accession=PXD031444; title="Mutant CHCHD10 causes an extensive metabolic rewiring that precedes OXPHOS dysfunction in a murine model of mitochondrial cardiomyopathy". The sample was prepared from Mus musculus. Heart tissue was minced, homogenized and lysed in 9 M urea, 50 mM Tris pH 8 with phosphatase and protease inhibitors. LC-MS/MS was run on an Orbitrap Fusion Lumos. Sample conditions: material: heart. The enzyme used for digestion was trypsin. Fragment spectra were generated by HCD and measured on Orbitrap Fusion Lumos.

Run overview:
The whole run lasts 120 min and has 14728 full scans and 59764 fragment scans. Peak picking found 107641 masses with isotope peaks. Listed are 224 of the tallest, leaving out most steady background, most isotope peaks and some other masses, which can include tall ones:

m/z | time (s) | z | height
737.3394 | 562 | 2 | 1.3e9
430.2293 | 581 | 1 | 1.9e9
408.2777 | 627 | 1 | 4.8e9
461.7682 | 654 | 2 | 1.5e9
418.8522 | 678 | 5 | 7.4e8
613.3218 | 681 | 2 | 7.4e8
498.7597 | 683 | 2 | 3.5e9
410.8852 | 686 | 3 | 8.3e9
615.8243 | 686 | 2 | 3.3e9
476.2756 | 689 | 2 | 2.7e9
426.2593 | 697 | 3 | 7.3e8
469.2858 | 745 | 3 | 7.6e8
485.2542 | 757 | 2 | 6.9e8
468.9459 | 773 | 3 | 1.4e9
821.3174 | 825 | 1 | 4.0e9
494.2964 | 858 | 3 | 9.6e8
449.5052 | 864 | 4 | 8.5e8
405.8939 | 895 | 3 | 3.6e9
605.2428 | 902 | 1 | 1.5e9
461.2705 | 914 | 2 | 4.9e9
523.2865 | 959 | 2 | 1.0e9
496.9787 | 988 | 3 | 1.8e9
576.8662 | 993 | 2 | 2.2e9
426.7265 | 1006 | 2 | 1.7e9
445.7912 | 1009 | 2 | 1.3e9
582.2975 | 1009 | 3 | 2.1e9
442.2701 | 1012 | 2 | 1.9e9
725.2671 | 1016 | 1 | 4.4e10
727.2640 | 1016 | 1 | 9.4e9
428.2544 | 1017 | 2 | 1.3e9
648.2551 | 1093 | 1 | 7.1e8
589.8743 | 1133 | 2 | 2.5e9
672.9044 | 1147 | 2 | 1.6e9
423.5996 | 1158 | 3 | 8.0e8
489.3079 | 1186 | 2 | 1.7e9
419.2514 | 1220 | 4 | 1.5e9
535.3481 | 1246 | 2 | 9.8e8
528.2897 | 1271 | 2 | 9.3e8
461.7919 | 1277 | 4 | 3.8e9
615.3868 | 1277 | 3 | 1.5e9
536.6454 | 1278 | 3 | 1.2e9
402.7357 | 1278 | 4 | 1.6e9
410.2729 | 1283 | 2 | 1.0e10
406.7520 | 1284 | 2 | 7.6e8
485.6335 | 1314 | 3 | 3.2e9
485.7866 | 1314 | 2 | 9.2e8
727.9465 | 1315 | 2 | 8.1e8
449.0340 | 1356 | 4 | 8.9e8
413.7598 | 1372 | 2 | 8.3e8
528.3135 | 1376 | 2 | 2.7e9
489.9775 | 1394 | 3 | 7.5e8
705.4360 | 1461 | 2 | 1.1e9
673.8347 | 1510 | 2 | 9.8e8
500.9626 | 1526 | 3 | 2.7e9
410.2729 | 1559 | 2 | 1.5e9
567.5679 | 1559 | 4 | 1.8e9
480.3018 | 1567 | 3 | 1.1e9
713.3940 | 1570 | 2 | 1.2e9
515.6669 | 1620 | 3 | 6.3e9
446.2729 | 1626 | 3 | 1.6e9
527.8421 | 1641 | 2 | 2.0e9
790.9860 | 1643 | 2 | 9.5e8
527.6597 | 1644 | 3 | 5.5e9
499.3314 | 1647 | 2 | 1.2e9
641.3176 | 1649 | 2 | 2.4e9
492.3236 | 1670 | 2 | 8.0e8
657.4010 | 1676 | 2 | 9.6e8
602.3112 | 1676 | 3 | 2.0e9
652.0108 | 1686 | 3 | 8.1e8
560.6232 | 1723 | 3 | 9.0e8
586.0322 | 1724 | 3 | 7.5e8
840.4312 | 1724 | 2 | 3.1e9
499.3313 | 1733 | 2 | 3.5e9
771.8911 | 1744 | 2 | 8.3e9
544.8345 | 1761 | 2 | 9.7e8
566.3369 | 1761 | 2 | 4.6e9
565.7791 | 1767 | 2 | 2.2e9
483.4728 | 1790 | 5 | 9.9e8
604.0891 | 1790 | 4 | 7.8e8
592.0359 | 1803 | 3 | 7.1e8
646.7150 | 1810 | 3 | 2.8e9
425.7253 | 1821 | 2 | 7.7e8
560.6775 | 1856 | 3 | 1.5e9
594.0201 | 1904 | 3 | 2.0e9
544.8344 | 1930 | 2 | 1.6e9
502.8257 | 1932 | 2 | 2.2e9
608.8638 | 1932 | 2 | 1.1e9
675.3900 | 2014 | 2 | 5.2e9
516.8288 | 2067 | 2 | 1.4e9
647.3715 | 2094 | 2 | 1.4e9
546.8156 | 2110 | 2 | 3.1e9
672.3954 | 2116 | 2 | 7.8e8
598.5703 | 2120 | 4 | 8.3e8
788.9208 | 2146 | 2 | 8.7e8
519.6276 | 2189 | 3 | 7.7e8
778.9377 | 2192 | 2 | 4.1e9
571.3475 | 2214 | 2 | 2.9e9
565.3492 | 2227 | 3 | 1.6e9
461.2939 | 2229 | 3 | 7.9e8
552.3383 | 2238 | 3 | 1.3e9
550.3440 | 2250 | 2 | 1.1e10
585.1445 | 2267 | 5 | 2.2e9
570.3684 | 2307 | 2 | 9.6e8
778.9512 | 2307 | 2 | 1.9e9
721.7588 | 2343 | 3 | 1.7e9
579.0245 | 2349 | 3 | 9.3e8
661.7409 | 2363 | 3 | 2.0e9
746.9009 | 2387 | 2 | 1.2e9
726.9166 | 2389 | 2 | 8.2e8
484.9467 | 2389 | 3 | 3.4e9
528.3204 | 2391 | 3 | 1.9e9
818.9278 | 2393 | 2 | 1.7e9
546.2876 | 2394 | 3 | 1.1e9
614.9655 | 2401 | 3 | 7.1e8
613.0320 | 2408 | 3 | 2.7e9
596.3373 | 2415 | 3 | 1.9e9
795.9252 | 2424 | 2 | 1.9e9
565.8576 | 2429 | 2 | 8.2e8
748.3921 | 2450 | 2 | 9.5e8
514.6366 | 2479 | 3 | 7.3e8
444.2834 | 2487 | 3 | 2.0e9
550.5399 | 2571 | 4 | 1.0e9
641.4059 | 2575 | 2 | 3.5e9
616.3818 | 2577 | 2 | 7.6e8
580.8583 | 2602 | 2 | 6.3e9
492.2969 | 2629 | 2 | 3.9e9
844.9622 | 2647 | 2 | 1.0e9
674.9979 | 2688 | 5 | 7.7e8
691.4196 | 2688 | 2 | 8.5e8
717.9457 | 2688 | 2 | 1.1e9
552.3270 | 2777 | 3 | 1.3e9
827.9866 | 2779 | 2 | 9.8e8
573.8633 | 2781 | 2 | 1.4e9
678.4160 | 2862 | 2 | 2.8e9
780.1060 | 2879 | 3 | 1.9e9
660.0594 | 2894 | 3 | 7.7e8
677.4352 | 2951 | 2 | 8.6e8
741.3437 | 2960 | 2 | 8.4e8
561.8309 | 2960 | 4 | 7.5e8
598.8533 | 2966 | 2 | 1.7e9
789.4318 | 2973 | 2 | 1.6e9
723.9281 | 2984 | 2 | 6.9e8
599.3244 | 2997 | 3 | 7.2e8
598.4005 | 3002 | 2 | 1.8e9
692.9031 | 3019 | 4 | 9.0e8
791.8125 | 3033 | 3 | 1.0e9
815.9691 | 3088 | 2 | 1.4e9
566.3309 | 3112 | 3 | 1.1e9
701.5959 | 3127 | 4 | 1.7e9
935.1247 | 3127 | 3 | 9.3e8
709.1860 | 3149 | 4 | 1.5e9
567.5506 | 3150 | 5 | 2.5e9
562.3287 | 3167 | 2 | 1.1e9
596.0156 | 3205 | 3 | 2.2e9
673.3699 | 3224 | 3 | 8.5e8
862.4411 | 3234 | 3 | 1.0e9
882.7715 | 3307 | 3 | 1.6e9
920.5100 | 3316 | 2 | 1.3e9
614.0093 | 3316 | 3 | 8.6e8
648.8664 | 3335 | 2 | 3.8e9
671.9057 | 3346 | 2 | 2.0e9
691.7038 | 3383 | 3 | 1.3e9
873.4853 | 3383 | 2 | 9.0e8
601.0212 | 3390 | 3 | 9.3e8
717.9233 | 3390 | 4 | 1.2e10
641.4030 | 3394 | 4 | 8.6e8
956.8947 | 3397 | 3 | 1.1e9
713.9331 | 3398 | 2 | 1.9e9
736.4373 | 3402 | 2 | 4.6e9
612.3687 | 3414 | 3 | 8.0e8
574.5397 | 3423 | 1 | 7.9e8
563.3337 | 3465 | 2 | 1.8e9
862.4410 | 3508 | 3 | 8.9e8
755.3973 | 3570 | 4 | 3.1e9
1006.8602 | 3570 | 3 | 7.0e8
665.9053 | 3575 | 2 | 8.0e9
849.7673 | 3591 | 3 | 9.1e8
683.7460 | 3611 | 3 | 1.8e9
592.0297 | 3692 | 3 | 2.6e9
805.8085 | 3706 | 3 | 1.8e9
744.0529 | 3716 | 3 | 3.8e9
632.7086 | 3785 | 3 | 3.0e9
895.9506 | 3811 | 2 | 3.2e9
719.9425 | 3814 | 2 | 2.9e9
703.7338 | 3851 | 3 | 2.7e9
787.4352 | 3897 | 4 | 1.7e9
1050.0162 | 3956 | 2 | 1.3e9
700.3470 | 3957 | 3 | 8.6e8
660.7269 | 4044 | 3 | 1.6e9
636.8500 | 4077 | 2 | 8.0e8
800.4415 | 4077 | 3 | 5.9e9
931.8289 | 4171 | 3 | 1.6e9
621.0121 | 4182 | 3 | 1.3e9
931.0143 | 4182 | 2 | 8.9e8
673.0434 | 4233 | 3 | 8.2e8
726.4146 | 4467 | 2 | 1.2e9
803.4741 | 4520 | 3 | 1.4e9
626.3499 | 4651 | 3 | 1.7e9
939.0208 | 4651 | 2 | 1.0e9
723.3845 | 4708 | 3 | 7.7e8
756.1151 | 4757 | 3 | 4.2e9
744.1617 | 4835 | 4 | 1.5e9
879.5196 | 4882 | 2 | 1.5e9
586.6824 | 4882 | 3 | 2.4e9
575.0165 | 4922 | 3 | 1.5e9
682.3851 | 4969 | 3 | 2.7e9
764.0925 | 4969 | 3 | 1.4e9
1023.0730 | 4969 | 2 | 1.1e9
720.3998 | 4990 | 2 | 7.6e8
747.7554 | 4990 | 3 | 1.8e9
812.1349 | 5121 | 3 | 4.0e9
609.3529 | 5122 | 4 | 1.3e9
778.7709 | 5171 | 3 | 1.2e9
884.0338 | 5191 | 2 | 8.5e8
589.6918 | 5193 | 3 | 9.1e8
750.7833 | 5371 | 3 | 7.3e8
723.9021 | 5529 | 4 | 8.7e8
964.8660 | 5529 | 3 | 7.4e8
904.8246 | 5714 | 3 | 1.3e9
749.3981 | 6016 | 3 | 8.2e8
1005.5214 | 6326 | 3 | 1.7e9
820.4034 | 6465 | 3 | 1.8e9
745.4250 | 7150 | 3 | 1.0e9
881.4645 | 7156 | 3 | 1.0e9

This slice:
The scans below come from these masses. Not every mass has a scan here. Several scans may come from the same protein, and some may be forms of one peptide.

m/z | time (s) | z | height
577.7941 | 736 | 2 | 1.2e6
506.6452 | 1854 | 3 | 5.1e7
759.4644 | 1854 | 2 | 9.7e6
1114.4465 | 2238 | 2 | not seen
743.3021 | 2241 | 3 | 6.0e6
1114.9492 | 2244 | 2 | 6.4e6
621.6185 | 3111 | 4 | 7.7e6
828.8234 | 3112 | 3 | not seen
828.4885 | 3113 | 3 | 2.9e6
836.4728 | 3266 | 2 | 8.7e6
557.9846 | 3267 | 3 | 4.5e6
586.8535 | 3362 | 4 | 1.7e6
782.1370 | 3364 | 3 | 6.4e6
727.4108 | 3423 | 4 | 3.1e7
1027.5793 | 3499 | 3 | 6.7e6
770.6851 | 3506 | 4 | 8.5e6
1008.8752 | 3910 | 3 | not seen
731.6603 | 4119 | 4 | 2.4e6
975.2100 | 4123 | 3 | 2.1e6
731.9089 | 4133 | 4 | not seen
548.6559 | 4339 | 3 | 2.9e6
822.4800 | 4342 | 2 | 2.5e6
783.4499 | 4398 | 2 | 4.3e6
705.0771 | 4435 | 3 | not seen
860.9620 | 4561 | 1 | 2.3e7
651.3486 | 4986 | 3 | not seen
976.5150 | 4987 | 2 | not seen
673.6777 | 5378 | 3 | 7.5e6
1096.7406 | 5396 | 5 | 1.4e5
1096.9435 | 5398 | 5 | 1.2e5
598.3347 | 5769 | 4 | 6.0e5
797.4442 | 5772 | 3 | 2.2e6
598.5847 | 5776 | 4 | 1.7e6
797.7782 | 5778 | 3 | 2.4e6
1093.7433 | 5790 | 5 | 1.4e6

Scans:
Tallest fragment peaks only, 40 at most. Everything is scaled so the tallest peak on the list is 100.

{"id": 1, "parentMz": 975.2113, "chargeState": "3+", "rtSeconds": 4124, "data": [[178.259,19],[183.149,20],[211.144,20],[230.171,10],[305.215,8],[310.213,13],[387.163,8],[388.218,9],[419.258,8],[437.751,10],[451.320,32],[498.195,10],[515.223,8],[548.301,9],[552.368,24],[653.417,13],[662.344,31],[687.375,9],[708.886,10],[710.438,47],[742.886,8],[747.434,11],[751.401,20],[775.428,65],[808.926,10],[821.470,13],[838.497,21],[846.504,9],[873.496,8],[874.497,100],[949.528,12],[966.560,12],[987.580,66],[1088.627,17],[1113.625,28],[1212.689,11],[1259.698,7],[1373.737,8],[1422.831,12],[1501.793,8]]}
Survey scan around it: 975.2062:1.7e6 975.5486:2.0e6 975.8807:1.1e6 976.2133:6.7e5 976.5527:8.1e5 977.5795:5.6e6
Top hit: [+304.2071]-NENLVITGNNQPIVFQQGTTK[+304.2071] - almost certain
Ion assignments: y1 = 451.320 | y2 = 552.368 | y3 = 653.417 | y4 = 710.438 | y5 = 838.497 | y6 = 966.560 | y7 = 1113.625 | y8 = 1212.689 | y10 = 1422.831 | b1 = 419.258 | b2 = 548.301 | b3 = 662.344 | b4 = 775.428 | b5 = 874.497 | b6 = 987.580 | b7 = 1088.627 | b9 = 1259.698 | b10 = 1373.737 | b11 = 1501.793 | y5-17 = 821.470 | y6-17 = 949.528 | a4 = 747.434 | a5 = 846.504 | int. PI-28 = 183.149 | int. PI = 211.144 | int. PIV = 310.213 | int. TGNN = 387.163 | intact tag = 305.215

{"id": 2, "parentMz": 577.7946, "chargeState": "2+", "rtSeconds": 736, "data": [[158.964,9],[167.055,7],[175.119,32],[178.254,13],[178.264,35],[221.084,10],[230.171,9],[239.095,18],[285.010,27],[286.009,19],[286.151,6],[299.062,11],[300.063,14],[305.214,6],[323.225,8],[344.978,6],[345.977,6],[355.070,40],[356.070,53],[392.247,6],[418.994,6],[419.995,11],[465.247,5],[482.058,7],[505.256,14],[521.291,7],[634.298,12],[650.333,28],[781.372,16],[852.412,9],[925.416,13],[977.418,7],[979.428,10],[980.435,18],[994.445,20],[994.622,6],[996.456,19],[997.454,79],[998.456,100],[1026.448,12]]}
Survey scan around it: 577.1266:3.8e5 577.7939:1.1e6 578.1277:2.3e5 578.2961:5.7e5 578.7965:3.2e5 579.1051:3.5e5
Top hit: [+304.2071]-SEEMAQR - almost certain
Ion assignments: y1 = 175.119 | y4 = 505.256 | y5 = 634.298 | b1 = 392.247 | b2 = 521.291 | b3 = 650.333 | b4 = 781.372 | b5 = 852.412 | y2-17 = 286.151 | intact tag = 305.214

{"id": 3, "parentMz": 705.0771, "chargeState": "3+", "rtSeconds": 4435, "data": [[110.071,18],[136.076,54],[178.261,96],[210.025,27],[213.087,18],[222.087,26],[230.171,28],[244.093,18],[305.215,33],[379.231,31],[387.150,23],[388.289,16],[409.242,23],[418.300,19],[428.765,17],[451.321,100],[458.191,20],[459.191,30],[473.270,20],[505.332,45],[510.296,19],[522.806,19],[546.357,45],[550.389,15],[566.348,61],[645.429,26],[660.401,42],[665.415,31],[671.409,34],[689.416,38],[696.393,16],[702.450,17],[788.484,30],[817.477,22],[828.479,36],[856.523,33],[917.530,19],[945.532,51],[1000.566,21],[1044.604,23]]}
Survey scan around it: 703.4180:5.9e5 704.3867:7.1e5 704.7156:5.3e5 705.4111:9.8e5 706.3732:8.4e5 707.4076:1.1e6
Top hit: [+304.2071]-LQVGDQVQLYVDK[+304.2071] - almost certain
Ion assignments: y1 = 451.321 | y2 = 566.348 | y3 = 665.415 | y4 = 828.479 | b1 = 418.300 | b2 = 546.357 | b3 = 645.429 | b4 = 702.450 | b5 = 817.477 | b6 = 945.532 | b7 = 1044.604 | Imm-Y = 136.076 | intact tag = 305.215

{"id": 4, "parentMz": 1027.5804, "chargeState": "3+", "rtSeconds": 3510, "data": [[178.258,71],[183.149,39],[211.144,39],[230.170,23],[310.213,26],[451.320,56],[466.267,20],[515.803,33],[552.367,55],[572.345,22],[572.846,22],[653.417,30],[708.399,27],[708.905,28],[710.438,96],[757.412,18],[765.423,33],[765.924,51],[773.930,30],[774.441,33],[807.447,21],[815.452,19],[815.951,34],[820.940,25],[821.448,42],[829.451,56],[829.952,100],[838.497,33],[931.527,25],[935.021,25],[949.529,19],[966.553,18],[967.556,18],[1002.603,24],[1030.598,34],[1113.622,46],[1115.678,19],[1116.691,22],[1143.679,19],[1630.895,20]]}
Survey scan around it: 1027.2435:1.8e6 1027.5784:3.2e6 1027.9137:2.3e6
Top hit: [+304.2071]-RNENLVITGNNQPIVFQQGTTK[+304.2071] selected as M+1 - highly likely
Ion assignments: y1 = 451.320 | y2 = 552.367 | y3 = 653.417 | y4 = 710.438 | y5 = 838.497 | y6 = 966.553 | y7 = 1113.622 | b5 = 931.527 | b5^2+ = 466.267 | b6 = 1030.598 | b6^2+ = 515.803 | b7 = 1143.679 | b7^2+ = 572.345 | b10^2+ = 708.399 | b11^2+ = 765.423 | b12^2+ = 829.451 | y6-17 = 949.529 | b12-17^2+ = 820.940 | a6 = 1002.603 | int. PI-28 = 183.149 | int. PI = 211.144 | int. PIV = 310.213 | b7^2+ iso1 = 572.846 | b10^2+ iso1 = 708.905 | b11^2+ iso1 = 765.924 | b12-17^2+ iso1 = 821.448 | b12^2+ iso1 = 829.952 | y6 iso1 = 967.556

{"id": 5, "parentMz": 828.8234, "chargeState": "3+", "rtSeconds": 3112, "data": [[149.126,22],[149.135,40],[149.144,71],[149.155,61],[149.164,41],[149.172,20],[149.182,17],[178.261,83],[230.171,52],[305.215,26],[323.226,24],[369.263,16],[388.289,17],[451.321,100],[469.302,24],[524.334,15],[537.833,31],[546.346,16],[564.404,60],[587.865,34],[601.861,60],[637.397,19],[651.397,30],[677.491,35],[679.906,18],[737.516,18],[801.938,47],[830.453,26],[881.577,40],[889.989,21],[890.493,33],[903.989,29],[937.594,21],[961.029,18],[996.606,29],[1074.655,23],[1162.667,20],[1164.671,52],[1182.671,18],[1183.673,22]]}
Top hit: [+304.2071]-K[+304.2071]AEHQVGEDGFLLK[+304.2071] selected as M+1 - almost certain
Ion assignments: y1 = 451.321 | y2 = 564.404 | y3 = 677.491 | y5 = 881.577 | y6 = 996.606 | y8 = 1182.671 | b1 = 737.516 | b1^2+ = 369.263 | b3 = 937.594 | b3^2+ = 469.302 | b4 = 1074.655 | b4^2+ = 537.833 | b5^2+ = 601.861 | b6^2+ = 651.397 | b7^2+ = 679.906 | b9^2+ = 801.938 | b10^2+ = 830.453 | b11^2+ = 903.989 | y8-18 = 1164.671 | intact tag = 305.215 | y8 iso1 = 1183.673

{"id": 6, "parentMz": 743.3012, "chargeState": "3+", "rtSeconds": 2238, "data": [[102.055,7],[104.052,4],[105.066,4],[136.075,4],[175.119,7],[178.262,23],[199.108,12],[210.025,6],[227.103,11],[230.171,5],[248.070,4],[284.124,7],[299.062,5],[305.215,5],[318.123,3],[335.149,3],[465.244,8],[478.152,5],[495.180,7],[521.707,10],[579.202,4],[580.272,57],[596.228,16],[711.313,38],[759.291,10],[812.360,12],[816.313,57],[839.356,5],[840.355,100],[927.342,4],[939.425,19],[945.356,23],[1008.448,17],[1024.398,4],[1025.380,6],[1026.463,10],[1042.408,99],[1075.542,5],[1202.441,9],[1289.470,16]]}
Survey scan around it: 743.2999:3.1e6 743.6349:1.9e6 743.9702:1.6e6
Top hit: [+304.2071]-C[+57.0215]DMEVSC[+57.0215]PEGYTC[+57.0215]C[+57.0215]R - almost certain
Ion assignments: y1 = 175.119 | y2 = 335.149 | y3 = 495.180 | y4 = 596.228 | y5 = 759.291 | y6 = 816.313 | y7 = 945.356 | y8 = 1042.408 | y8^2+ = 521.707 | y9 = 1202.441 | y10 = 1289.470 | b1 = 465.244 | b2 = 580.272 | b3 = 711.313 | b4 = 840.355 | b5 = 939.425 | b6 = 1026.463 | y2-17 = 318.123 | y3-17 = 478.152 | y4-17 = 579.202 | y7-18 = 927.342 | y8-18 = 1024.398 | y8-17 = 1025.380 | b6-18 = 1008.448 | a4 = 812.360 | int. PE-28 = 199.108 | int. PE = 227.103 | int. SC[+57.0215] = 248.070 | int. PEG = 284.124 | Imm-E = 102.055 | Imm-M = 104.052 | Imm-Y = 136.075 | intact tag = 305.215

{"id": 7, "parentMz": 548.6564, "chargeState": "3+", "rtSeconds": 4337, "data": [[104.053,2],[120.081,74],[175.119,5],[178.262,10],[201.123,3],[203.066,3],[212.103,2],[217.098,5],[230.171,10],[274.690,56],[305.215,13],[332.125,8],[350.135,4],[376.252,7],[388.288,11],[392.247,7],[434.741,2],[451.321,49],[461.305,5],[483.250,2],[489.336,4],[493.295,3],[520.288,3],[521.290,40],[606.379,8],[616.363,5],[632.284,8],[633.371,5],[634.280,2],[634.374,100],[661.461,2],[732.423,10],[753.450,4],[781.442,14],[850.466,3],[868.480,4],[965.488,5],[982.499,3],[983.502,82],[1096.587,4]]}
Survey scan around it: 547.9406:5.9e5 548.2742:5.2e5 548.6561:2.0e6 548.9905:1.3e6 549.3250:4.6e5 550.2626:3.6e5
Top hit: [+304.2071]-SELFSDLPK[+304.2071] - almost certain
Ion assignments: y1 = 451.321 | y2^2+ = 274.690 | y3 = 661.461 | b1 = 392.247 | b2 = 521.290 | b3 = 634.374 | b4 = 781.442 | b5 = 868.480 | b6 = 983.502 | b7 = 1096.587 | b3-18 = 616.363 | b5-18 = 850.466 | b6-18 = 965.488 | a2 = 493.295 | a3 = 606.379 | a4 = 753.450 | int. SD = 203.066 | int. FSD-18 = 332.125 | int. FSD = 350.135 | Imm-F = 120.081 | intact tag = 305.215

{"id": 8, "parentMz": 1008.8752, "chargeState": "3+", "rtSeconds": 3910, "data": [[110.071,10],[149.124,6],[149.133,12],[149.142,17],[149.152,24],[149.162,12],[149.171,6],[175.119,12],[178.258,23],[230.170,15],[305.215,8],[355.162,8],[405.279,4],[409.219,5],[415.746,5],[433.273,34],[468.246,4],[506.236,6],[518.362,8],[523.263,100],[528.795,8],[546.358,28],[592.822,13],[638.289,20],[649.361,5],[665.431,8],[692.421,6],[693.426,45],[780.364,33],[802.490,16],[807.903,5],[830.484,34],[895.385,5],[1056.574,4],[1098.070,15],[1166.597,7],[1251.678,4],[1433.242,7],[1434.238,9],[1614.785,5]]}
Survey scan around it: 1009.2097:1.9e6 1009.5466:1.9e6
Top hit: [+304.2071]-QLFHPEQLITGK[+304.2071]EDAAN[+0.9840]NYAR - almost certain
Ion assignments: y1 = 175.119 | y3 = 409.219 | y4 = 523.263 | y5 = 638.289 | y7 = 780.364 | y8 = 895.385 | y12^2+ = 807.903 | y17^2+ = 1098.070 | y18^2+ = 1166.597 | b1 = 433.273 | b2 = 546.358 | b3 = 693.426 | b4 = 830.484 | b4^2+ = 415.746 | b6 = 1056.574 | b6^2+ = 528.795 | b7^2+ = 592.822 | b8^2+ = 649.361 | b17^2+ = 1251.678 | y4-17 = 506.236 | a1 = 405.279 | a2 = 518.362 | a3 = 665.431 | a4 = 802.490 | int. PEQ = 355.162 | int. PEQL = 468.246 | Imm-H = 110.071 | intact tag = 305.215

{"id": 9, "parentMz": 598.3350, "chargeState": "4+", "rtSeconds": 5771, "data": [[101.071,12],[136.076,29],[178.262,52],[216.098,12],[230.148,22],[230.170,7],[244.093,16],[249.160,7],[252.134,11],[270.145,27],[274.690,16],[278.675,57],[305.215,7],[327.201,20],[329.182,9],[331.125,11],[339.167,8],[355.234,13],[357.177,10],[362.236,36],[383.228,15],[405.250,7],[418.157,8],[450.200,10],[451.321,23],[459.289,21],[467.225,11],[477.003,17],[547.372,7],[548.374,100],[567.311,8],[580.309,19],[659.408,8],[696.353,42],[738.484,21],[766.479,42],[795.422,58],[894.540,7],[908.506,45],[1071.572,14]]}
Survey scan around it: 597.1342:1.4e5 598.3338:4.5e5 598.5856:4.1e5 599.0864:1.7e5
Top hit: [+304.2071]-FDEVLYLSSQDLQPK[+304.2071] - almost certain
Ion assignments: y1 = 451.321 | y2 = 548.374 | y2^2+ = 274.690 | b2 = 567.311 | b3 = 696.353 | b4 = 795.422 | b5 = 908.506 | b6 = 1071.572 | y3-17 = 659.408 | int. SQD = 331.125 | int. QDL = 357.177 | int. SSQD = 418.157 | Imm-Q = 101.071 | Imm-Y = 136.076 | intact tag = 305.215

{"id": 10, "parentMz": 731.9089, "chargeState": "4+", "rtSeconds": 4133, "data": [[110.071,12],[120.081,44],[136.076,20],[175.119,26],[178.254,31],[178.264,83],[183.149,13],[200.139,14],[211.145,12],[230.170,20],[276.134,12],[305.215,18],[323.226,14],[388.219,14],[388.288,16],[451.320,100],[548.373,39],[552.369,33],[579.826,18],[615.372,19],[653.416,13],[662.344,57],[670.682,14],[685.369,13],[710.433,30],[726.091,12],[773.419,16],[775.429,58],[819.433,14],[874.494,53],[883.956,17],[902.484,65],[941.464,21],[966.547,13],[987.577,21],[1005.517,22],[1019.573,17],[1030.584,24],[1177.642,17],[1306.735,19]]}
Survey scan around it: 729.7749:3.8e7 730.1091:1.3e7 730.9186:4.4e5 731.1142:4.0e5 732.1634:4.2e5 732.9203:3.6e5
Top hit: [+304.2071]-NENLVITGNNQPIVFQQGTTK[+304.2071] selected as M+1 - about even or [+304.2071]-NENLVITGNN[+0.9840]QPIVFQQGTTK[+304.2071] - less likely or [+304.2071]-NENLVITGN[+0.9840]NQPIVFQQGTTK[+304.2071] - less likely
Either deamidation, or the instrument picked a heavier isotope.
Ion assignments for the leading candidate: y1 = 451.320 | y2 = 552.369 | y3 = 653.416 | y4 = 710.433 | y6 = 966.547 | b3 = 662.344 | b4 = 775.429 | b5 = 874.494 | b6 = 987.577 | Imm-F = 120.081 | intact tag = 305.215

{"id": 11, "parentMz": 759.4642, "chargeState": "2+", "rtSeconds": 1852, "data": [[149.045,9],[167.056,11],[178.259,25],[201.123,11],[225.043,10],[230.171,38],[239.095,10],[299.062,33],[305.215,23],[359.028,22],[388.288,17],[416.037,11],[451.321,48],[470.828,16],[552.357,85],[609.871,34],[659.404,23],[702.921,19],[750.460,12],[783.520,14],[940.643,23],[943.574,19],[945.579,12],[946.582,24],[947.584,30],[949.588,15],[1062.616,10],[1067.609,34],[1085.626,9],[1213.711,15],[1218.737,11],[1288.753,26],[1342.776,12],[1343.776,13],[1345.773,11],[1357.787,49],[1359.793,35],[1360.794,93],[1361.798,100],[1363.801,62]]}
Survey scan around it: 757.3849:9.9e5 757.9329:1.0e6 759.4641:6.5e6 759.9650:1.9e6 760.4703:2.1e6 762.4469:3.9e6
Top hit: LSVDYGK[+304.2071]K[+304.2071] - almost certain
Ion assignments: y1 = 451.321 | y3 = 940.643 | y4^2+ = 552.357 | y5 = 1218.737 | y5^2+ = 609.871 | y6^2+ = 659.404 | y7^2+ = 702.921 | b2 = 201.123 | b7 = 1067.609 | precursor-18^2+ = 750.460 | intact tag = 305.215

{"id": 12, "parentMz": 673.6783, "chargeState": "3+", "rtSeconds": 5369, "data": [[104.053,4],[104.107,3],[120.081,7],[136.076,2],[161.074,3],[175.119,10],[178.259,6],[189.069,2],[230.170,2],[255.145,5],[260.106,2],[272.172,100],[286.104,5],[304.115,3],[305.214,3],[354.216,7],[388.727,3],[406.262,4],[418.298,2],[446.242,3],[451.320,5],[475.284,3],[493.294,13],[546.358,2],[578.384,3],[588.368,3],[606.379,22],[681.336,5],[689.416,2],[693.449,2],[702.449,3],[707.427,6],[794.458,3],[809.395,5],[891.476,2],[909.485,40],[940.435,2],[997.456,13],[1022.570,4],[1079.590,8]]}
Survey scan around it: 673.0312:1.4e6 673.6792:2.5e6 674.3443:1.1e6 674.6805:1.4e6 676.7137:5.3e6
Top hit: [+304.2071]-TSITSDIGMQFFDPR - almost certain
Ion assignments: y1 = 175.119 | y2 = 272.172 | y5 = 681.336 | y6 = 809.395 | y7 = 940.435 | y8 = 997.456 | b1 = 406.262 | b2 = 493.294 | b3 = 606.379 | b4 = 707.427 | b5 = 794.458 | b6 = 909.485 | b7 = 1022.570 | b8 = 1079.590 | y2-17 = 255.145 | b2-18 = 475.284 | b3-18 = 588.368 | b4-18 = 689.416 | b6-18 = 891.476 | a3 = 578.384 | int. GM-28 = 161.074 | int. GM = 189.069 | int. MQ = 260.106 | int. TSD-18 = 286.104 | int. TSD = 304.115 | Imm-M = 104.053 | Imm-F = 120.081 | intact tag = 305.214

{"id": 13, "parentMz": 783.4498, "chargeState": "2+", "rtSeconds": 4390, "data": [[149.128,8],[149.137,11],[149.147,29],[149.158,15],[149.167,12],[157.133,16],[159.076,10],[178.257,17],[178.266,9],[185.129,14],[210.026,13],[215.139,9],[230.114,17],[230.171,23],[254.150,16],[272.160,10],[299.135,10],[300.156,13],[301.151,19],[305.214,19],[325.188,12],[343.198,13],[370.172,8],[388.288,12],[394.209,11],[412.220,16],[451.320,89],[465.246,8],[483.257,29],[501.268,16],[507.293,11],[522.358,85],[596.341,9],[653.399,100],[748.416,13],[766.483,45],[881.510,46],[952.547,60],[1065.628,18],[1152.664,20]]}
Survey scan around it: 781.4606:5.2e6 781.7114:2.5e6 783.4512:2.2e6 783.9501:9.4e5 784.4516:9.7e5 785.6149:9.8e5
Top hit: AITGASLADIMAK[+304.2071] - almost certain
Ion assignments: y1 = 451.320 | y2 = 522.358 | y3 = 653.399 | y4 = 766.483 | y5 = 881.510 | y6 = 952.547 | y7 = 1065.628 | y8 = 1152.664 | b2 = 185.129 | b4 = 343.198 | b6 = 501.268 | b4-18 = 325.188 | b6-18 = 483.257 | b7-18 = 596.341 | a2 = 157.133 | int. TG = 159.076 | int. IT = 215.139 | int. TGA = 230.114 | int. ITG-18 = 254.150 | int. ITG = 272.160 | int. LAD = 300.156 | intact tag = 305.214

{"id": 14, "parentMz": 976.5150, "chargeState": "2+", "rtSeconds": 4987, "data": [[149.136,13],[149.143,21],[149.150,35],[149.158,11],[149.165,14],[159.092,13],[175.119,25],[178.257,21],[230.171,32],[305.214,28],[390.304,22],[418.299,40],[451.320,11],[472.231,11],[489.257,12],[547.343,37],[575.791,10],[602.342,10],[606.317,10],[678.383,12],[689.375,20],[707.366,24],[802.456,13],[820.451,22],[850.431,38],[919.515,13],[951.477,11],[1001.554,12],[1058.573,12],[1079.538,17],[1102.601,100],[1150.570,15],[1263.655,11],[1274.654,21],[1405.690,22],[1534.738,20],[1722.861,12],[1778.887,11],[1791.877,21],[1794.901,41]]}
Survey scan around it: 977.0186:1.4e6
Top hit: [+304.2071]-LEMGDTQALSLWQR - almost certain
Ion assignments: y1 = 175.119 | y3 = 489.257 | y4 = 602.342 | y5 = 689.375 | y6 = 802.456 | y8 = 1001.554 | y9 = 1102.601 | y11 = 1274.654 | y12 = 1405.690 | y13 = 1534.738 | b1 = 418.299 | b2 = 547.343 | b3 = 678.383 | b5 = 850.431 | b6 = 951.477 | b7 = 1079.538 | b8 = 1150.570 | b9 = 1263.655 | y3-17 = 472.231 | a1 = 390.304 | Imm-W = 159.092 | intact tag = 305.214

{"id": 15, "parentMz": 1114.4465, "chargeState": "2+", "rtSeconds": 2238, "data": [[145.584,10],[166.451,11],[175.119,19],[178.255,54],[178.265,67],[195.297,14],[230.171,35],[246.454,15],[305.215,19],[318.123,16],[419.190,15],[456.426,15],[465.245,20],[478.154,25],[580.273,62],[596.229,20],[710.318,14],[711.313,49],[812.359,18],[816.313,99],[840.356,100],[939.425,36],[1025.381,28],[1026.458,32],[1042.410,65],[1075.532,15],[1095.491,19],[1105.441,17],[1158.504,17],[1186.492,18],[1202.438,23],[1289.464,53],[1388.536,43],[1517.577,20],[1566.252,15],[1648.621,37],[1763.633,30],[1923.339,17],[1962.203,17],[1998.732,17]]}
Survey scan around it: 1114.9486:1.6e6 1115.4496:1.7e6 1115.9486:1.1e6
The same neutral mass as scan 6, at another charge and at about the same time. Shared peaks include scan 6's b5, b6, y1, y4, y6, y8, y9 and y10.
Top hit: [+304.2071]-C[+57.0215]DMEVSC[+57.0215]PEGYTC[+57.0215]C[+57.0215]R - almost certain
Ion assignments: y1 = 175.119 | y4 = 596.229 | y6 = 816.313 | y8 = 1042.410 | y9 = 1202.438 | y10 = 1289.464 | y11 = 1388.536 | y12 = 1517.577 | y13 = 1648.621 | y14 = 1763.633 | b1 = 465.245 | b2 = 580.273 | b3 = 711.313 | b4 = 840.356 | b5 = 939.425 | b6 = 1026.458 | b7 = 1186.492 | y2-17 = 318.123 | y3-17 = 478.154 | y8-17 = 1025.381 | a4 = 812.359 | precursor-18^2+ = 1105.441 | intact tag = 305.215

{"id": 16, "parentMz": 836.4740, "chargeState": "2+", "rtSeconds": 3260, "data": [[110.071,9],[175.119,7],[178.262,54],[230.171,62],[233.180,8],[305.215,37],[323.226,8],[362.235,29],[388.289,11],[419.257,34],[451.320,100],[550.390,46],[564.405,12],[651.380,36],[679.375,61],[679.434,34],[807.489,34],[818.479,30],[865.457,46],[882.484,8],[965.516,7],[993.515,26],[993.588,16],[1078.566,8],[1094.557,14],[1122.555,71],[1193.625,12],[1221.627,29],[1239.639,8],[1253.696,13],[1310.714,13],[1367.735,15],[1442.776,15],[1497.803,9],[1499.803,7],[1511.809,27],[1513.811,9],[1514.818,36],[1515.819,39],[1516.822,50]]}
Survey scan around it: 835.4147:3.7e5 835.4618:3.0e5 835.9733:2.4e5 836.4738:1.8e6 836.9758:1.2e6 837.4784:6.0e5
Top hit: [+304.2071]-GGPYWQEVK[+304.2071] - almost certain
Ion assignments: y1 = 451.320 | y2 = 550.390 | y3 = 679.434 | y4 = 807.489 | y7 = 1253.696 | y8 = 1310.714 | b1 = 362.235 | b2 = 419.257 | b4 = 679.375 | b5 = 865.457 | b6 = 993.515 | b7 = 1122.555 | b8 = 1221.627 | a4 = 651.380 | a6 = 965.516 | a7 = 1094.557 | a8 = 1193.625 | intact tag = 305.215

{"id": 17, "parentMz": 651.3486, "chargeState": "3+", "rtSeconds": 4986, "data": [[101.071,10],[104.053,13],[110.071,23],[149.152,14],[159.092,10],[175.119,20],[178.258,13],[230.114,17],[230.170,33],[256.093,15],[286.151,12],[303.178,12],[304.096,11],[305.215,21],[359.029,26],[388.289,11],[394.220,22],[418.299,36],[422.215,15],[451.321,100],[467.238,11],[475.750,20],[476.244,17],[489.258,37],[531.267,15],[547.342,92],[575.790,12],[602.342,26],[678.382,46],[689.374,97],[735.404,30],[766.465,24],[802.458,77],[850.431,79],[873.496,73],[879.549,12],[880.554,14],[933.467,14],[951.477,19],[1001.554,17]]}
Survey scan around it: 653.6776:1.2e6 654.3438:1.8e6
The same neutral mass as scan 14, in a different charge state and at about the same time. Recurring here: scan 14's b5, b6, y1, y3, y4, y5, y6 and y8.
Top hit: [+304.2071]-LEMGDTQALSLWQR - almost certain
Ion assignments: y1 = 175.119 | y2 = 303.178 | y3 = 489.258 | y4 = 602.342 | y5 = 689.374 | y6 = 802.458 | y7 = 873.496 | y8 = 1001.554 | b1 = 418.299 | b2 = 547.342 | b3 = 678.382 | b4 = 735.404 | b5 = 850.431 | b6 = 951.477 | y2-17 = 286.151 | b6-18 = 933.467 | int. TQ = 230.114 | int. MGD = 304.096 | Imm-Q = 101.071 | Imm-M = 104.053 | Imm-W = 159.092 | intact tag = 305.215

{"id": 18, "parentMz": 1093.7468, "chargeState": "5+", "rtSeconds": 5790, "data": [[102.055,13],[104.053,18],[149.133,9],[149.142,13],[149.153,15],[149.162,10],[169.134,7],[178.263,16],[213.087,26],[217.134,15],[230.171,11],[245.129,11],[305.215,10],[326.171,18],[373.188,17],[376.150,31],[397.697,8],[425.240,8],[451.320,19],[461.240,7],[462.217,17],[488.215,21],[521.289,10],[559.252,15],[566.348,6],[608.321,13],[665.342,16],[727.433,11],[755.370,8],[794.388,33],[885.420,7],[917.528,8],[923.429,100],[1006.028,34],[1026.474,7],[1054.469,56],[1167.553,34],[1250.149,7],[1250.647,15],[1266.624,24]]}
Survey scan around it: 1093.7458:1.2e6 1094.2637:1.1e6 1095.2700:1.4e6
Top hit: [+304.2071]-SESGEEMLVPFQDAPVEVEENTELPDYLPEDESPTK[+304.2071]EQDK[+304.2071] selected as M+2 - highly likely
Ion assignments: y1 = 451.320 | y2 = 566.348 | y7^2+ = 727.433 | y12^2+ = 1006.028 | y16^2+ = 1250.149 | b2 = 521.289 | b3 = 608.321 | b4 = 665.342 | b5 = 794.388 | b6 = 923.429 | b7 = 1054.469 | b8 = 1167.553 | b9 = 1266.624 | a7 = 1026.474 | int. PD = 213.087 | int. PF-28 = 217.134 | int. PF = 245.129 | int. PVE = 326.171 | int. PFQ = 373.188 | int. PDY = 376.150 | int. PVEV = 425.240 | int. PFQD = 488.215 | int. PFQDA = 559.252 | Imm-E = 102.055 | Imm-M = 104.053 | intact tag = 305.215 | y16^2+ iso1 = 1250.647

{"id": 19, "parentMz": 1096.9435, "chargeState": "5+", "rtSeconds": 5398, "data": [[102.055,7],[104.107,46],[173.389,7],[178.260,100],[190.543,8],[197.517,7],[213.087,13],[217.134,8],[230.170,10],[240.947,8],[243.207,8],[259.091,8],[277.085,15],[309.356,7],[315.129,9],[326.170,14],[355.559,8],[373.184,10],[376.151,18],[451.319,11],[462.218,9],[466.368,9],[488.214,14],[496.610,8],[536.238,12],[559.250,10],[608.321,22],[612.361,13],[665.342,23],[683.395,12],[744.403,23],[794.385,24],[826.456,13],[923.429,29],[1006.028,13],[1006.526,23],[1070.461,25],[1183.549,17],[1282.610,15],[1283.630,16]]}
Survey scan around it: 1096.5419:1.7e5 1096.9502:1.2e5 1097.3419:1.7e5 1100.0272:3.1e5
Top hit: [+304.2071]-SESGEEM[+15.9949]LVPFQDAPVEVEENTELPDYLPEDESPTK[+304.2071]EQDK[+304.2071] selected as M+2 - about even
Ion assignments: y1 = 451.319 | y12^2+ = 1006.028 | b3 = 608.321 | b4 = 665.342 | b5 = 794.385 | b6 = 923.429 | b7 = 1070.461 | b8 = 1183.549 | b9 = 1282.610 | y9-18^2+ = 826.456 | int. QDA = 315.129 | int. PVE = 326.170 | int. PFQ = 373.184 | int. PDY = 376.151 | int. PFQD = 488.214 | int. PFQDA = 559.250 | Imm-E = 102.055 | y12^2+ iso1 = 1006.526

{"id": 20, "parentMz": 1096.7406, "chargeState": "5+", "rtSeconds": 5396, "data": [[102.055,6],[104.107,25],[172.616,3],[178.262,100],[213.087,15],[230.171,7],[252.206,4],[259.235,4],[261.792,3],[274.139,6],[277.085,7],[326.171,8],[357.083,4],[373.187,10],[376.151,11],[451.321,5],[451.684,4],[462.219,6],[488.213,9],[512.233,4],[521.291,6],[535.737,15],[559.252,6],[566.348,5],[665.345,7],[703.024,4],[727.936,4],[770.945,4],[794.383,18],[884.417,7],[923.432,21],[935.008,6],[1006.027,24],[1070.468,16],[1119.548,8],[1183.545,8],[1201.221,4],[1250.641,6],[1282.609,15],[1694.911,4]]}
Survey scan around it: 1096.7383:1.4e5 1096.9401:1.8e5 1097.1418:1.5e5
Top hit: [+304.2071]-SESGEEM[+15.9949]LVPFQDAPVEVEENTELPDYLPEDESPTK[+304.2071]EQDK[+304.2071] selected as M+1 - more likely than not or [+304.2071]-SESGEEM[+15.9949]LVPFQDAPVEVEEN[+0.9840]TELPDYLPEDESPTK[+304.2071]EQDK[+304.2071] - less likely
Either deamidation, or the instrument picked a heavier isotope.
Ion assignments for the leading candidate: y1 = 451.321 | y2 = 566.348 | y8^2+ = 770.945 | y12^2+ = 1006.027 | b2 = 521.291 | b4 = 665.345 | b5 = 794.383 | b6 = 923.432 | b7 = 1070.468 | b8 = 1183.545 | b9 = 1282.609 | b8-64 = 1119.548 | int. PVE = 326.171 | int. PFQ = 373.187 | int. PDY = 376.151 | int. PFQD = 488.213 | int. PFQDA = 559.252 | Imm-E = 102.055

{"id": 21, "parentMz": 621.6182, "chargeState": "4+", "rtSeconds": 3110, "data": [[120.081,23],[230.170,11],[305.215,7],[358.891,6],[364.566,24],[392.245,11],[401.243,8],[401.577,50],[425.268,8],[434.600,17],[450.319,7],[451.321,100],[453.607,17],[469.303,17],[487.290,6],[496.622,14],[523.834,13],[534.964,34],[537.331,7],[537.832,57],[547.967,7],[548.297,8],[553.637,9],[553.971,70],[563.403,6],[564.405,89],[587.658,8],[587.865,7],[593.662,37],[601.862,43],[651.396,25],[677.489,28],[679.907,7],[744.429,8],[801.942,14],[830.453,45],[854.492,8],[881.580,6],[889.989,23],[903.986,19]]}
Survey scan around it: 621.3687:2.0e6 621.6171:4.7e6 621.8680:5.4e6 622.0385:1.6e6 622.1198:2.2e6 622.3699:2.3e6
Top hit: [+304.2071]-K[+304.2071]AEHQVGEDGFLLK[+304.2071] - almost certain
Ion assignments: y1 = 451.321 | y2 = 564.405 | y3 = 677.489 | y5 = 881.580 | b3^2+ = 469.303 | b4^2+ = 537.832 | b4^3+ = 358.891 | b5^2+ = 601.862 | b5^3+ = 401.577 | b6^2+ = 651.396 | b6^3+ = 434.600 | b7^2+ = 679.907 | b7^3+ = 453.607 | b8^2+ = 744.429 | b8^3+ = 496.622 | b9^2+ = 801.942 | b9^3+ = 534.964 | b10^2+ = 830.453 | b10^3+ = 553.971 | b11^2+ = 903.986 | Imm-F = 120.081 | intact tag = 305.215

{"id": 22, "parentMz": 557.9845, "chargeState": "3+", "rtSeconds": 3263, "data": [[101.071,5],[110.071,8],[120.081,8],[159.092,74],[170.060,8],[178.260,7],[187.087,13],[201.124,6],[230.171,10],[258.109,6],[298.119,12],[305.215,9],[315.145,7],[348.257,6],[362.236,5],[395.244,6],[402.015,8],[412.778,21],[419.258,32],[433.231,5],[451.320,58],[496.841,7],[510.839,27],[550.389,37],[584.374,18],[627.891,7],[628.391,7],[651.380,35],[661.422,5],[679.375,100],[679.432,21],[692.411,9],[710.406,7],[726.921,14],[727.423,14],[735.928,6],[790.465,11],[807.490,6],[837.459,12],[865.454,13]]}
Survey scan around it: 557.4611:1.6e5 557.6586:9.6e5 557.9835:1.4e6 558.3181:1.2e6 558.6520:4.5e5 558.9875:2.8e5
The same neutral mass as scan 16, at another charge and at about the same time. The peaks in common include that scan's b1, b2, b4, b5, y1, y2, y3 and y4.
Top hit: [+304.2071]-GGPYWQEVK[+304.2071] - almost certain
Ion assignments: y1 = 451.320 | y2 = 550.389 | y3 = 679.432 | y4 = 807.490 | b1 = 362.236 | b2 = 419.258 | b4 = 679.375 | b5 = 865.454 | y3-18 = 661.422 | y4-17 = 790.465 | y4-18^2+ = 395.244 | a4 = 651.380 | a5 = 837.459 | int. QE = 258.109 | int. WQ = 315.145 | Imm-Q = 101.071 | Imm-W = 159.092 | intact tag = 305.215

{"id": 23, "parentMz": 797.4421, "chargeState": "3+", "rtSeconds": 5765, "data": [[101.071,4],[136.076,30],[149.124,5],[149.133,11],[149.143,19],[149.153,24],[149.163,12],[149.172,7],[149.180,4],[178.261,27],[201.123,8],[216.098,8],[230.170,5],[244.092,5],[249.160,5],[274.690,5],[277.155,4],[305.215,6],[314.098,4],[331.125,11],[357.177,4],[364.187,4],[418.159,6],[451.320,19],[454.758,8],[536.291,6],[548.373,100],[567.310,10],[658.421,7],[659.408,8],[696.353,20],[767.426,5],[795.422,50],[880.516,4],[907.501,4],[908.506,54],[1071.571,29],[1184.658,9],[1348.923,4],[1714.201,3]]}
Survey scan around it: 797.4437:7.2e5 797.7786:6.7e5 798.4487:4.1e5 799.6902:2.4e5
Same neutral mass as scan 9, in a different charge state and at about the same time. The peaks in common include that scan's b2, b3, b4, b5, b6, y1, y2 and y2^2+.
Top hit: [+304.2071]-FDEVLYLSSQDLQPK[+304.2071] - almost certain
Ion assignments: y1 = 451.320 | y2 = 548.373 | y2^2+ = 274.690 | b2 = 567.310 | b3 = 696.353 | b4 = 795.422 | b5 = 908.506 | b6 = 1071.571 | b7 = 1184.658 | y3-18 = 658.421 | y3-17 = 659.408 | a4 = 767.426 | a5 = 880.516 | int. LS = 201.123 | int. SQ = 216.098 | int. QD = 244.092 | int. LY-28 = 249.160 | int. LY = 277.155 | int. SQD = 331.125 | int. QDL = 357.177 | int. YLS = 364.187 | int. SSQD = 418.159 | Imm-Q = 101.071 | Imm-Y = 136.076 | intact tag = 305.215

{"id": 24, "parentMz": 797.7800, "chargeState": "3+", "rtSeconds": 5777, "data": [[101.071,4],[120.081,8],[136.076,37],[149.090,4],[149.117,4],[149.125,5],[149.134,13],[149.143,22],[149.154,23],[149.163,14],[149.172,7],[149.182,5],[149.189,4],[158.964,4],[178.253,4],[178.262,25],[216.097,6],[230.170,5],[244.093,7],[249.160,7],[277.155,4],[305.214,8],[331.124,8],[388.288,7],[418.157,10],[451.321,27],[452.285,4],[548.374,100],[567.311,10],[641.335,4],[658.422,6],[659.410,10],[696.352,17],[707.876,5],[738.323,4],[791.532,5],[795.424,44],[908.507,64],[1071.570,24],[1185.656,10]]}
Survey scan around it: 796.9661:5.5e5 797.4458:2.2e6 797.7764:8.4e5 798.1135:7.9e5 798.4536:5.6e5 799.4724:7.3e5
Top hit: [+304.2071]-FDEVLYLSSQDLQPK[+304.2071] selected as M+1 - almost certain
Ion assignments: y1 = 451.321 | y2 = 548.374 | b1 = 452.285 | b2 = 567.311 | b3 = 696.352 | b4 = 795.424 | b5 = 908.507 | b6 = 1071.570 | y3-18 = 658.422 | y3-17 = 659.410 | int. SQ = 216.097 | int. QD = 244.093 | int. LY-28 = 249.160 | int. LY = 277.155 | int. SQD = 331.124 | int. SSQD = 418.157 | Imm-Q = 101.071 | Imm-F = 120.081 | Imm-Y = 136.076 | intact tag = 305.214

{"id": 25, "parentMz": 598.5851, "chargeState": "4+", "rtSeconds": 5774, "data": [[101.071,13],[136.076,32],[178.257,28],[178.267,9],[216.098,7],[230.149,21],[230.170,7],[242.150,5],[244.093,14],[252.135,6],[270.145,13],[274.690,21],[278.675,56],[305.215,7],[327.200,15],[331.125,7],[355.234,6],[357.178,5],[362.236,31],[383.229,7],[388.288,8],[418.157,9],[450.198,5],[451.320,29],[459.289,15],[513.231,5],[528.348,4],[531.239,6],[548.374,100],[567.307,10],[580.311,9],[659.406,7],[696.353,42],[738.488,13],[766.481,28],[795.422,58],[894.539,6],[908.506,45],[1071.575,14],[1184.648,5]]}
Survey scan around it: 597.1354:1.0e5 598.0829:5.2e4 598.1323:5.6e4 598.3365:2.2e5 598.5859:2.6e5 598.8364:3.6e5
Top hit: [+304.2071]-FDEVLYLSSQDLQPK[+304.2071] selected as M+1 - almost certain
Ion assignments: y1 = 451.320 | y2 = 548.374 | y2^2+ = 274.690 | b2 = 567.307 | b3 = 696.353 | b4 = 795.422 | b5 = 908.506 | b6 = 1071.575 | b7 = 1184.648 | y3-17 = 659.406 | int. SQ = 216.098 | int. LQ = 242.150 | int. QD = 244.093 | int. SQD = 331.125 | int. QDL = 357.178 | int. SSQD = 418.157 | Imm-Q = 101.071 | Imm-Y = 136.076 | intact tag = 305.215

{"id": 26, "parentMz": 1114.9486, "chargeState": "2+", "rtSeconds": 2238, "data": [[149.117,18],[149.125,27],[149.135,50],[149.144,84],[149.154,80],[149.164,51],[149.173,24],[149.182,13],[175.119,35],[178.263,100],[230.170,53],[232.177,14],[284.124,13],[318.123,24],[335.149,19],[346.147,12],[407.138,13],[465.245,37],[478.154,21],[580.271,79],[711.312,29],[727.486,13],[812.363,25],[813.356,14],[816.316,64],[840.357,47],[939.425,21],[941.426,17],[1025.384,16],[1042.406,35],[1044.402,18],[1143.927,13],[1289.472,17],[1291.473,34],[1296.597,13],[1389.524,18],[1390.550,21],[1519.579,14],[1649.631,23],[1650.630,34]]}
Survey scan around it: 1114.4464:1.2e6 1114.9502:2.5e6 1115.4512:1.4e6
Top hit: [+304.2071]-C[+57.0215]DMEVSC[+57.0215]PEGYTC[+57.0215]C[+57.0215]R selected as M+1 - almost certain
Ion assignments: y1 = 175.119 | y2 = 335.149 | y6 = 816.316 | y8 = 1042.406 | y10 = 1289.472 | b1 = 465.245 | b2 = 580.271 | b3 = 711.312 | b4 = 840.357 | b5 = 939.425 | y2-17 = 318.123 | y3-17 = 478.154 | y8-17 = 1025.384 | a4 = 812.363 | int. PEG = 284.124

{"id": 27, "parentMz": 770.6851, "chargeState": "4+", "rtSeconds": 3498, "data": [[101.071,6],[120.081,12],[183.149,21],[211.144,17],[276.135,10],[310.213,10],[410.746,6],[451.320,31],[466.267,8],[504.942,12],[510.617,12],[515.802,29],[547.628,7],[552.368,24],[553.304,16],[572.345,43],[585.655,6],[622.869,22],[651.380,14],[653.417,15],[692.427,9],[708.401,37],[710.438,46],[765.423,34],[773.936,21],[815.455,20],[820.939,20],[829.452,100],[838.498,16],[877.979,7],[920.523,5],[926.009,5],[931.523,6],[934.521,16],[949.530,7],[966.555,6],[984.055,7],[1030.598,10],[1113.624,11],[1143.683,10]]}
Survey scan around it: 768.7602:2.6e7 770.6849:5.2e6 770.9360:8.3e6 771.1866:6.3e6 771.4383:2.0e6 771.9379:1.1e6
Relative to scan 1, the neutral mass is about 156.10 Da heavier. Recurring here: scan 1's y1, y2, y3, y4, y5, y6 and y7. Shifted by that mass: scan 1's b4 to 931.523 (b5 here), b5 to 1030.598 (b6 here), b6 to 1143.683 (b7 here).
Top hit: [+304.2071]-RNENLVITGNNQPIVFQQGTTK[+304.2071] - almost certain
Ion assignments: y1 = 451.320 | y2 = 552.368 | y3 = 653.417 | y4 = 710.438 | y5 = 838.498 | y6 = 966.555 | y7 = 1113.624 | b5 = 931.523 | b5^2+ = 466.267 | b6 = 1030.598 | b6^2+ = 515.802 | b7 = 1143.683 | b7^2+ = 572.345 | b8^2+ = 622.869 | b9^2+ = 651.380 | b10^2+ = 708.401 | b11^2+ = 765.423 | b12^2+ = 829.452 | b13^2+ = 877.979 | b14^2+ = 934.521 | b15^2+ = 984.055 | y4-18 = 692.427 | y5-18^2+ = 410.746 | y6-17 = 949.530 | b12-17^2+ = 820.939 | b14-17^2+ = 926.009 | int. PI-28 = 183.149 | int. PI = 211.144 | int. FQ = 276.135 | int. PIV = 310.213 | Imm-Q = 101.071 | Imm-F = 120.081

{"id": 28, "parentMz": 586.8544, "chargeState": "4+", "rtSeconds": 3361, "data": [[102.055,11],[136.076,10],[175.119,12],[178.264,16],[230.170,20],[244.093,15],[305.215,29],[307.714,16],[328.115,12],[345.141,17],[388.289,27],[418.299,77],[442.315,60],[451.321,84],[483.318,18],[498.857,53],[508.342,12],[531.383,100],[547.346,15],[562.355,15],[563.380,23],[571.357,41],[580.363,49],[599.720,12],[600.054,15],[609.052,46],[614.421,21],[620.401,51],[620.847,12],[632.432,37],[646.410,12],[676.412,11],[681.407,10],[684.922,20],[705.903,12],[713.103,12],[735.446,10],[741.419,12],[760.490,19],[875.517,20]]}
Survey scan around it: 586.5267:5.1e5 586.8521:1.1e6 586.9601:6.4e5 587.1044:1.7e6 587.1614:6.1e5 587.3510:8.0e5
Top hit: [+304.2071]-LITQDTENELK[+304.2071]K[+304.2071] - almost certain
Ion assignments: y1 = 451.321 | y2^2+ = 442.315 | y3^2+ = 498.857 | y4^2+ = 563.380 | y5^2+ = 620.401 | y6^2+ = 684.922 | y7^2+ = 735.446 | b1 = 418.299 | b2 = 531.383 | b3 = 632.432 | b4 = 760.490 | b5 = 875.517 | y6-17^2+ = 676.412 | b3-18 = 614.421 | int. QD = 244.093 | int. TQD = 345.141 | Imm-E = 102.055 | intact tag = 305.215

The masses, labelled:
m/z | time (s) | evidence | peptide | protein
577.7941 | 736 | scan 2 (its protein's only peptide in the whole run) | [+304.2071]-SEEMAQR | Nppb (rests on one peptide)
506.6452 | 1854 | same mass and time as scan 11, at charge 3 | LSVDYGK[+304.2071]K[+304.2071] | Tuba1a (or a close relative)
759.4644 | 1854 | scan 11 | LSVDYGK[+304.2071]K[+304.2071] | Tuba1a (or a close relative)
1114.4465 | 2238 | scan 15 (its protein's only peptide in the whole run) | [+304.2071]-C[+57.0215]DMEVSC[+57.0215]PEGYTC[+57.0215]C[+57.0215]R | Grn (rests on one peptide)
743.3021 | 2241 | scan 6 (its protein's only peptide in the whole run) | [+304.2071]-C[+57.0215]DMEVSC[+57.0215]PEGYTC[+57.0215]C[+57.0215]R | Grn (rests on one peptide)
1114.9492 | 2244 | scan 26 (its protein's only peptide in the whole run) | [+304.2071]-C[+57.0215]DMEVSC[+57.0215]PEGYTC[+57.0215]C[+57.0215]R selected as M+1 | Grn (rests on one peptide)
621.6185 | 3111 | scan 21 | [+304.2071]-K[+304.2071]AEHQVGEDGFLLK[+304.2071] | Stat5a (or a close relative)
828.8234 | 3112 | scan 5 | [+304.2071]-K[+304.2071]AEHQVGEDGFLLK[+304.2071] selected as M+1 | Stat5a (or a close relative)
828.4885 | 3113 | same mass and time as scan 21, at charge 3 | [+304.2071]-K[+304.2071]AEHQVGEDGFLLK[+304.2071] | Stat5a (or a close relative)
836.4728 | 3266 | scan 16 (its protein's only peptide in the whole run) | [+304.2071]-GGPYWQEVK[+304.2071] | Ndufaf1 (rests on one peptide)
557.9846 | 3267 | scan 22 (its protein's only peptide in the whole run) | [+304.2071]-GGPYWQEVK[+304.2071] | Ndufaf1 (rests on one peptide)
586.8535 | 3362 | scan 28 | [+304.2071]-LITQDTENELK[+304.2071]K[+304.2071] | Stat5a (or a close relative)
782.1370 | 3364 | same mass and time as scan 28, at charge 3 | [+304.2071]-LITQDTENELK[+304.2071]K[+304.2071] | Stat5a (or a close relative)
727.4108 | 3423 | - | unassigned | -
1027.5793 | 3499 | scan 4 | [+304.2071]-RNENLVITGNNQPIVFQQGTTK[+304.2071] selected as M+1 | Sgcb
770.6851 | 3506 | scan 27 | [+304.2071]-RNENLVITGNNQPIVFQQGTTK[+304.2071] | Sgcb
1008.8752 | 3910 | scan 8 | [+304.2071]-QLFHPEQLITGK[+304.2071]EDAAN[+0.9840]NYAR | Tuba1a (or a close relative)
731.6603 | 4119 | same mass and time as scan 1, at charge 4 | [+304.2071]-NENLVITGNNQPIVFQQGTTK[+304.2071] | Sgcb
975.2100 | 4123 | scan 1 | [+304.2071]-NENLVITGNNQPIVFQQGTTK[+304.2071] | Sgcb
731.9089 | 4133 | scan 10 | [+304.2071]-NENLVITGNNQPIVFQQGTTK[+304.2071] selected as M+1 (uncertain) | Sgcb
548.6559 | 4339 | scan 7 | [+304.2071]-SELFSDLPK[+304.2071] | Rars2
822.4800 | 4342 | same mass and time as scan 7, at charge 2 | [+304.2071]-SELFSDLPK[+304.2071] | Rars2
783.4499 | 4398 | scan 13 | AITGASLADIMAK[+304.2071] | Rpl24
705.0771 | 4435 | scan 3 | [+304.2071]-LQVGDQVQLYVDK[+304.2071] | Aars2
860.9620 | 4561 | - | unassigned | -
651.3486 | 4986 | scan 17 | [+304.2071]-LEMGDTQALSLWQR | Rars2
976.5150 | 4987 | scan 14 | [+304.2071]-LEMGDTQALSLWQR | Rars2
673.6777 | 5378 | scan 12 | [+304.2071]-TSITSDIGMQFFDPR | Sgcb
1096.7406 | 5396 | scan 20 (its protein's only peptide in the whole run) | [+304.2071]-SESGEEM[+15.9949]LVPFQDAPVEVEENTELPDYLPEDESPTK[+304.2071]EQDK[+304.2071] selected as M+1 (uncertain) | Armc1 (rests on one peptide)
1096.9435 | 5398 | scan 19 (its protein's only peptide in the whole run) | [+304.2071]-SESGEEM[+15.9949]LVPFQDAPVEVEENTELPDYLPEDESPTK[+304.2071]EQDK[+304.2071] selected as M+2 (uncertain) | Armc1, if the peptide is right (rests on one peptide)
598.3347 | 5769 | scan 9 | [+304.2071]-FDEVLYLSSQDLQPK[+304.2071] | Rars2
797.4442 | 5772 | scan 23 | [+304.2071]-FDEVLYLSSQDLQPK[+304.2071] | Rars2
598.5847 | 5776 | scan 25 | [+304.2071]-FDEVLYLSSQDLQPK[+304.2071] selected as M+1 | Rars2
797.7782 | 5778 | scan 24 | [+304.2071]-FDEVLYLSSQDLQPK[+304.2071] selected as M+1 | Rars2
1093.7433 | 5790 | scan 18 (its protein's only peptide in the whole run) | [+304.2071]-SESGEEMLVPFQDAPVEVEENTELPDYLPEDESPTK[+304.2071]EQDK[+304.2071] selected as M+2 | Armc1 (rests on one peptide)

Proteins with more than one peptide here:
- Scans 1, 4, 10, 12 and 27: 3 peptides of Beta-sarcoglycan (Sgcb, P82349). These scans cover residues 133-154 and 162-176 of its 320 residues.
- Scans 5, 21 and 28: 2 peptides of Signal transducer and activator of transcription 5A (Stat5a, P42230). These scans cover residues 71-84 and 153-164 of its 793 residues. Each could also come from a close relative.
- Scans 7, 9, 14, 17, 23, 24 and 25: 3 peptides of Probable arginine--tRNA ligase, mitochondrial (Rars2, Q3U186). These scans cover residues 116-124, 230-243 and 505-519 of its 578 residues.
- Scans 8 and 11: 2 peptides of Tubulin alpha-1A chain (Tuba1a, P68369). These scans cover residues 85-105 and 157-164 of its 451 residues. Each could also come from a close relative.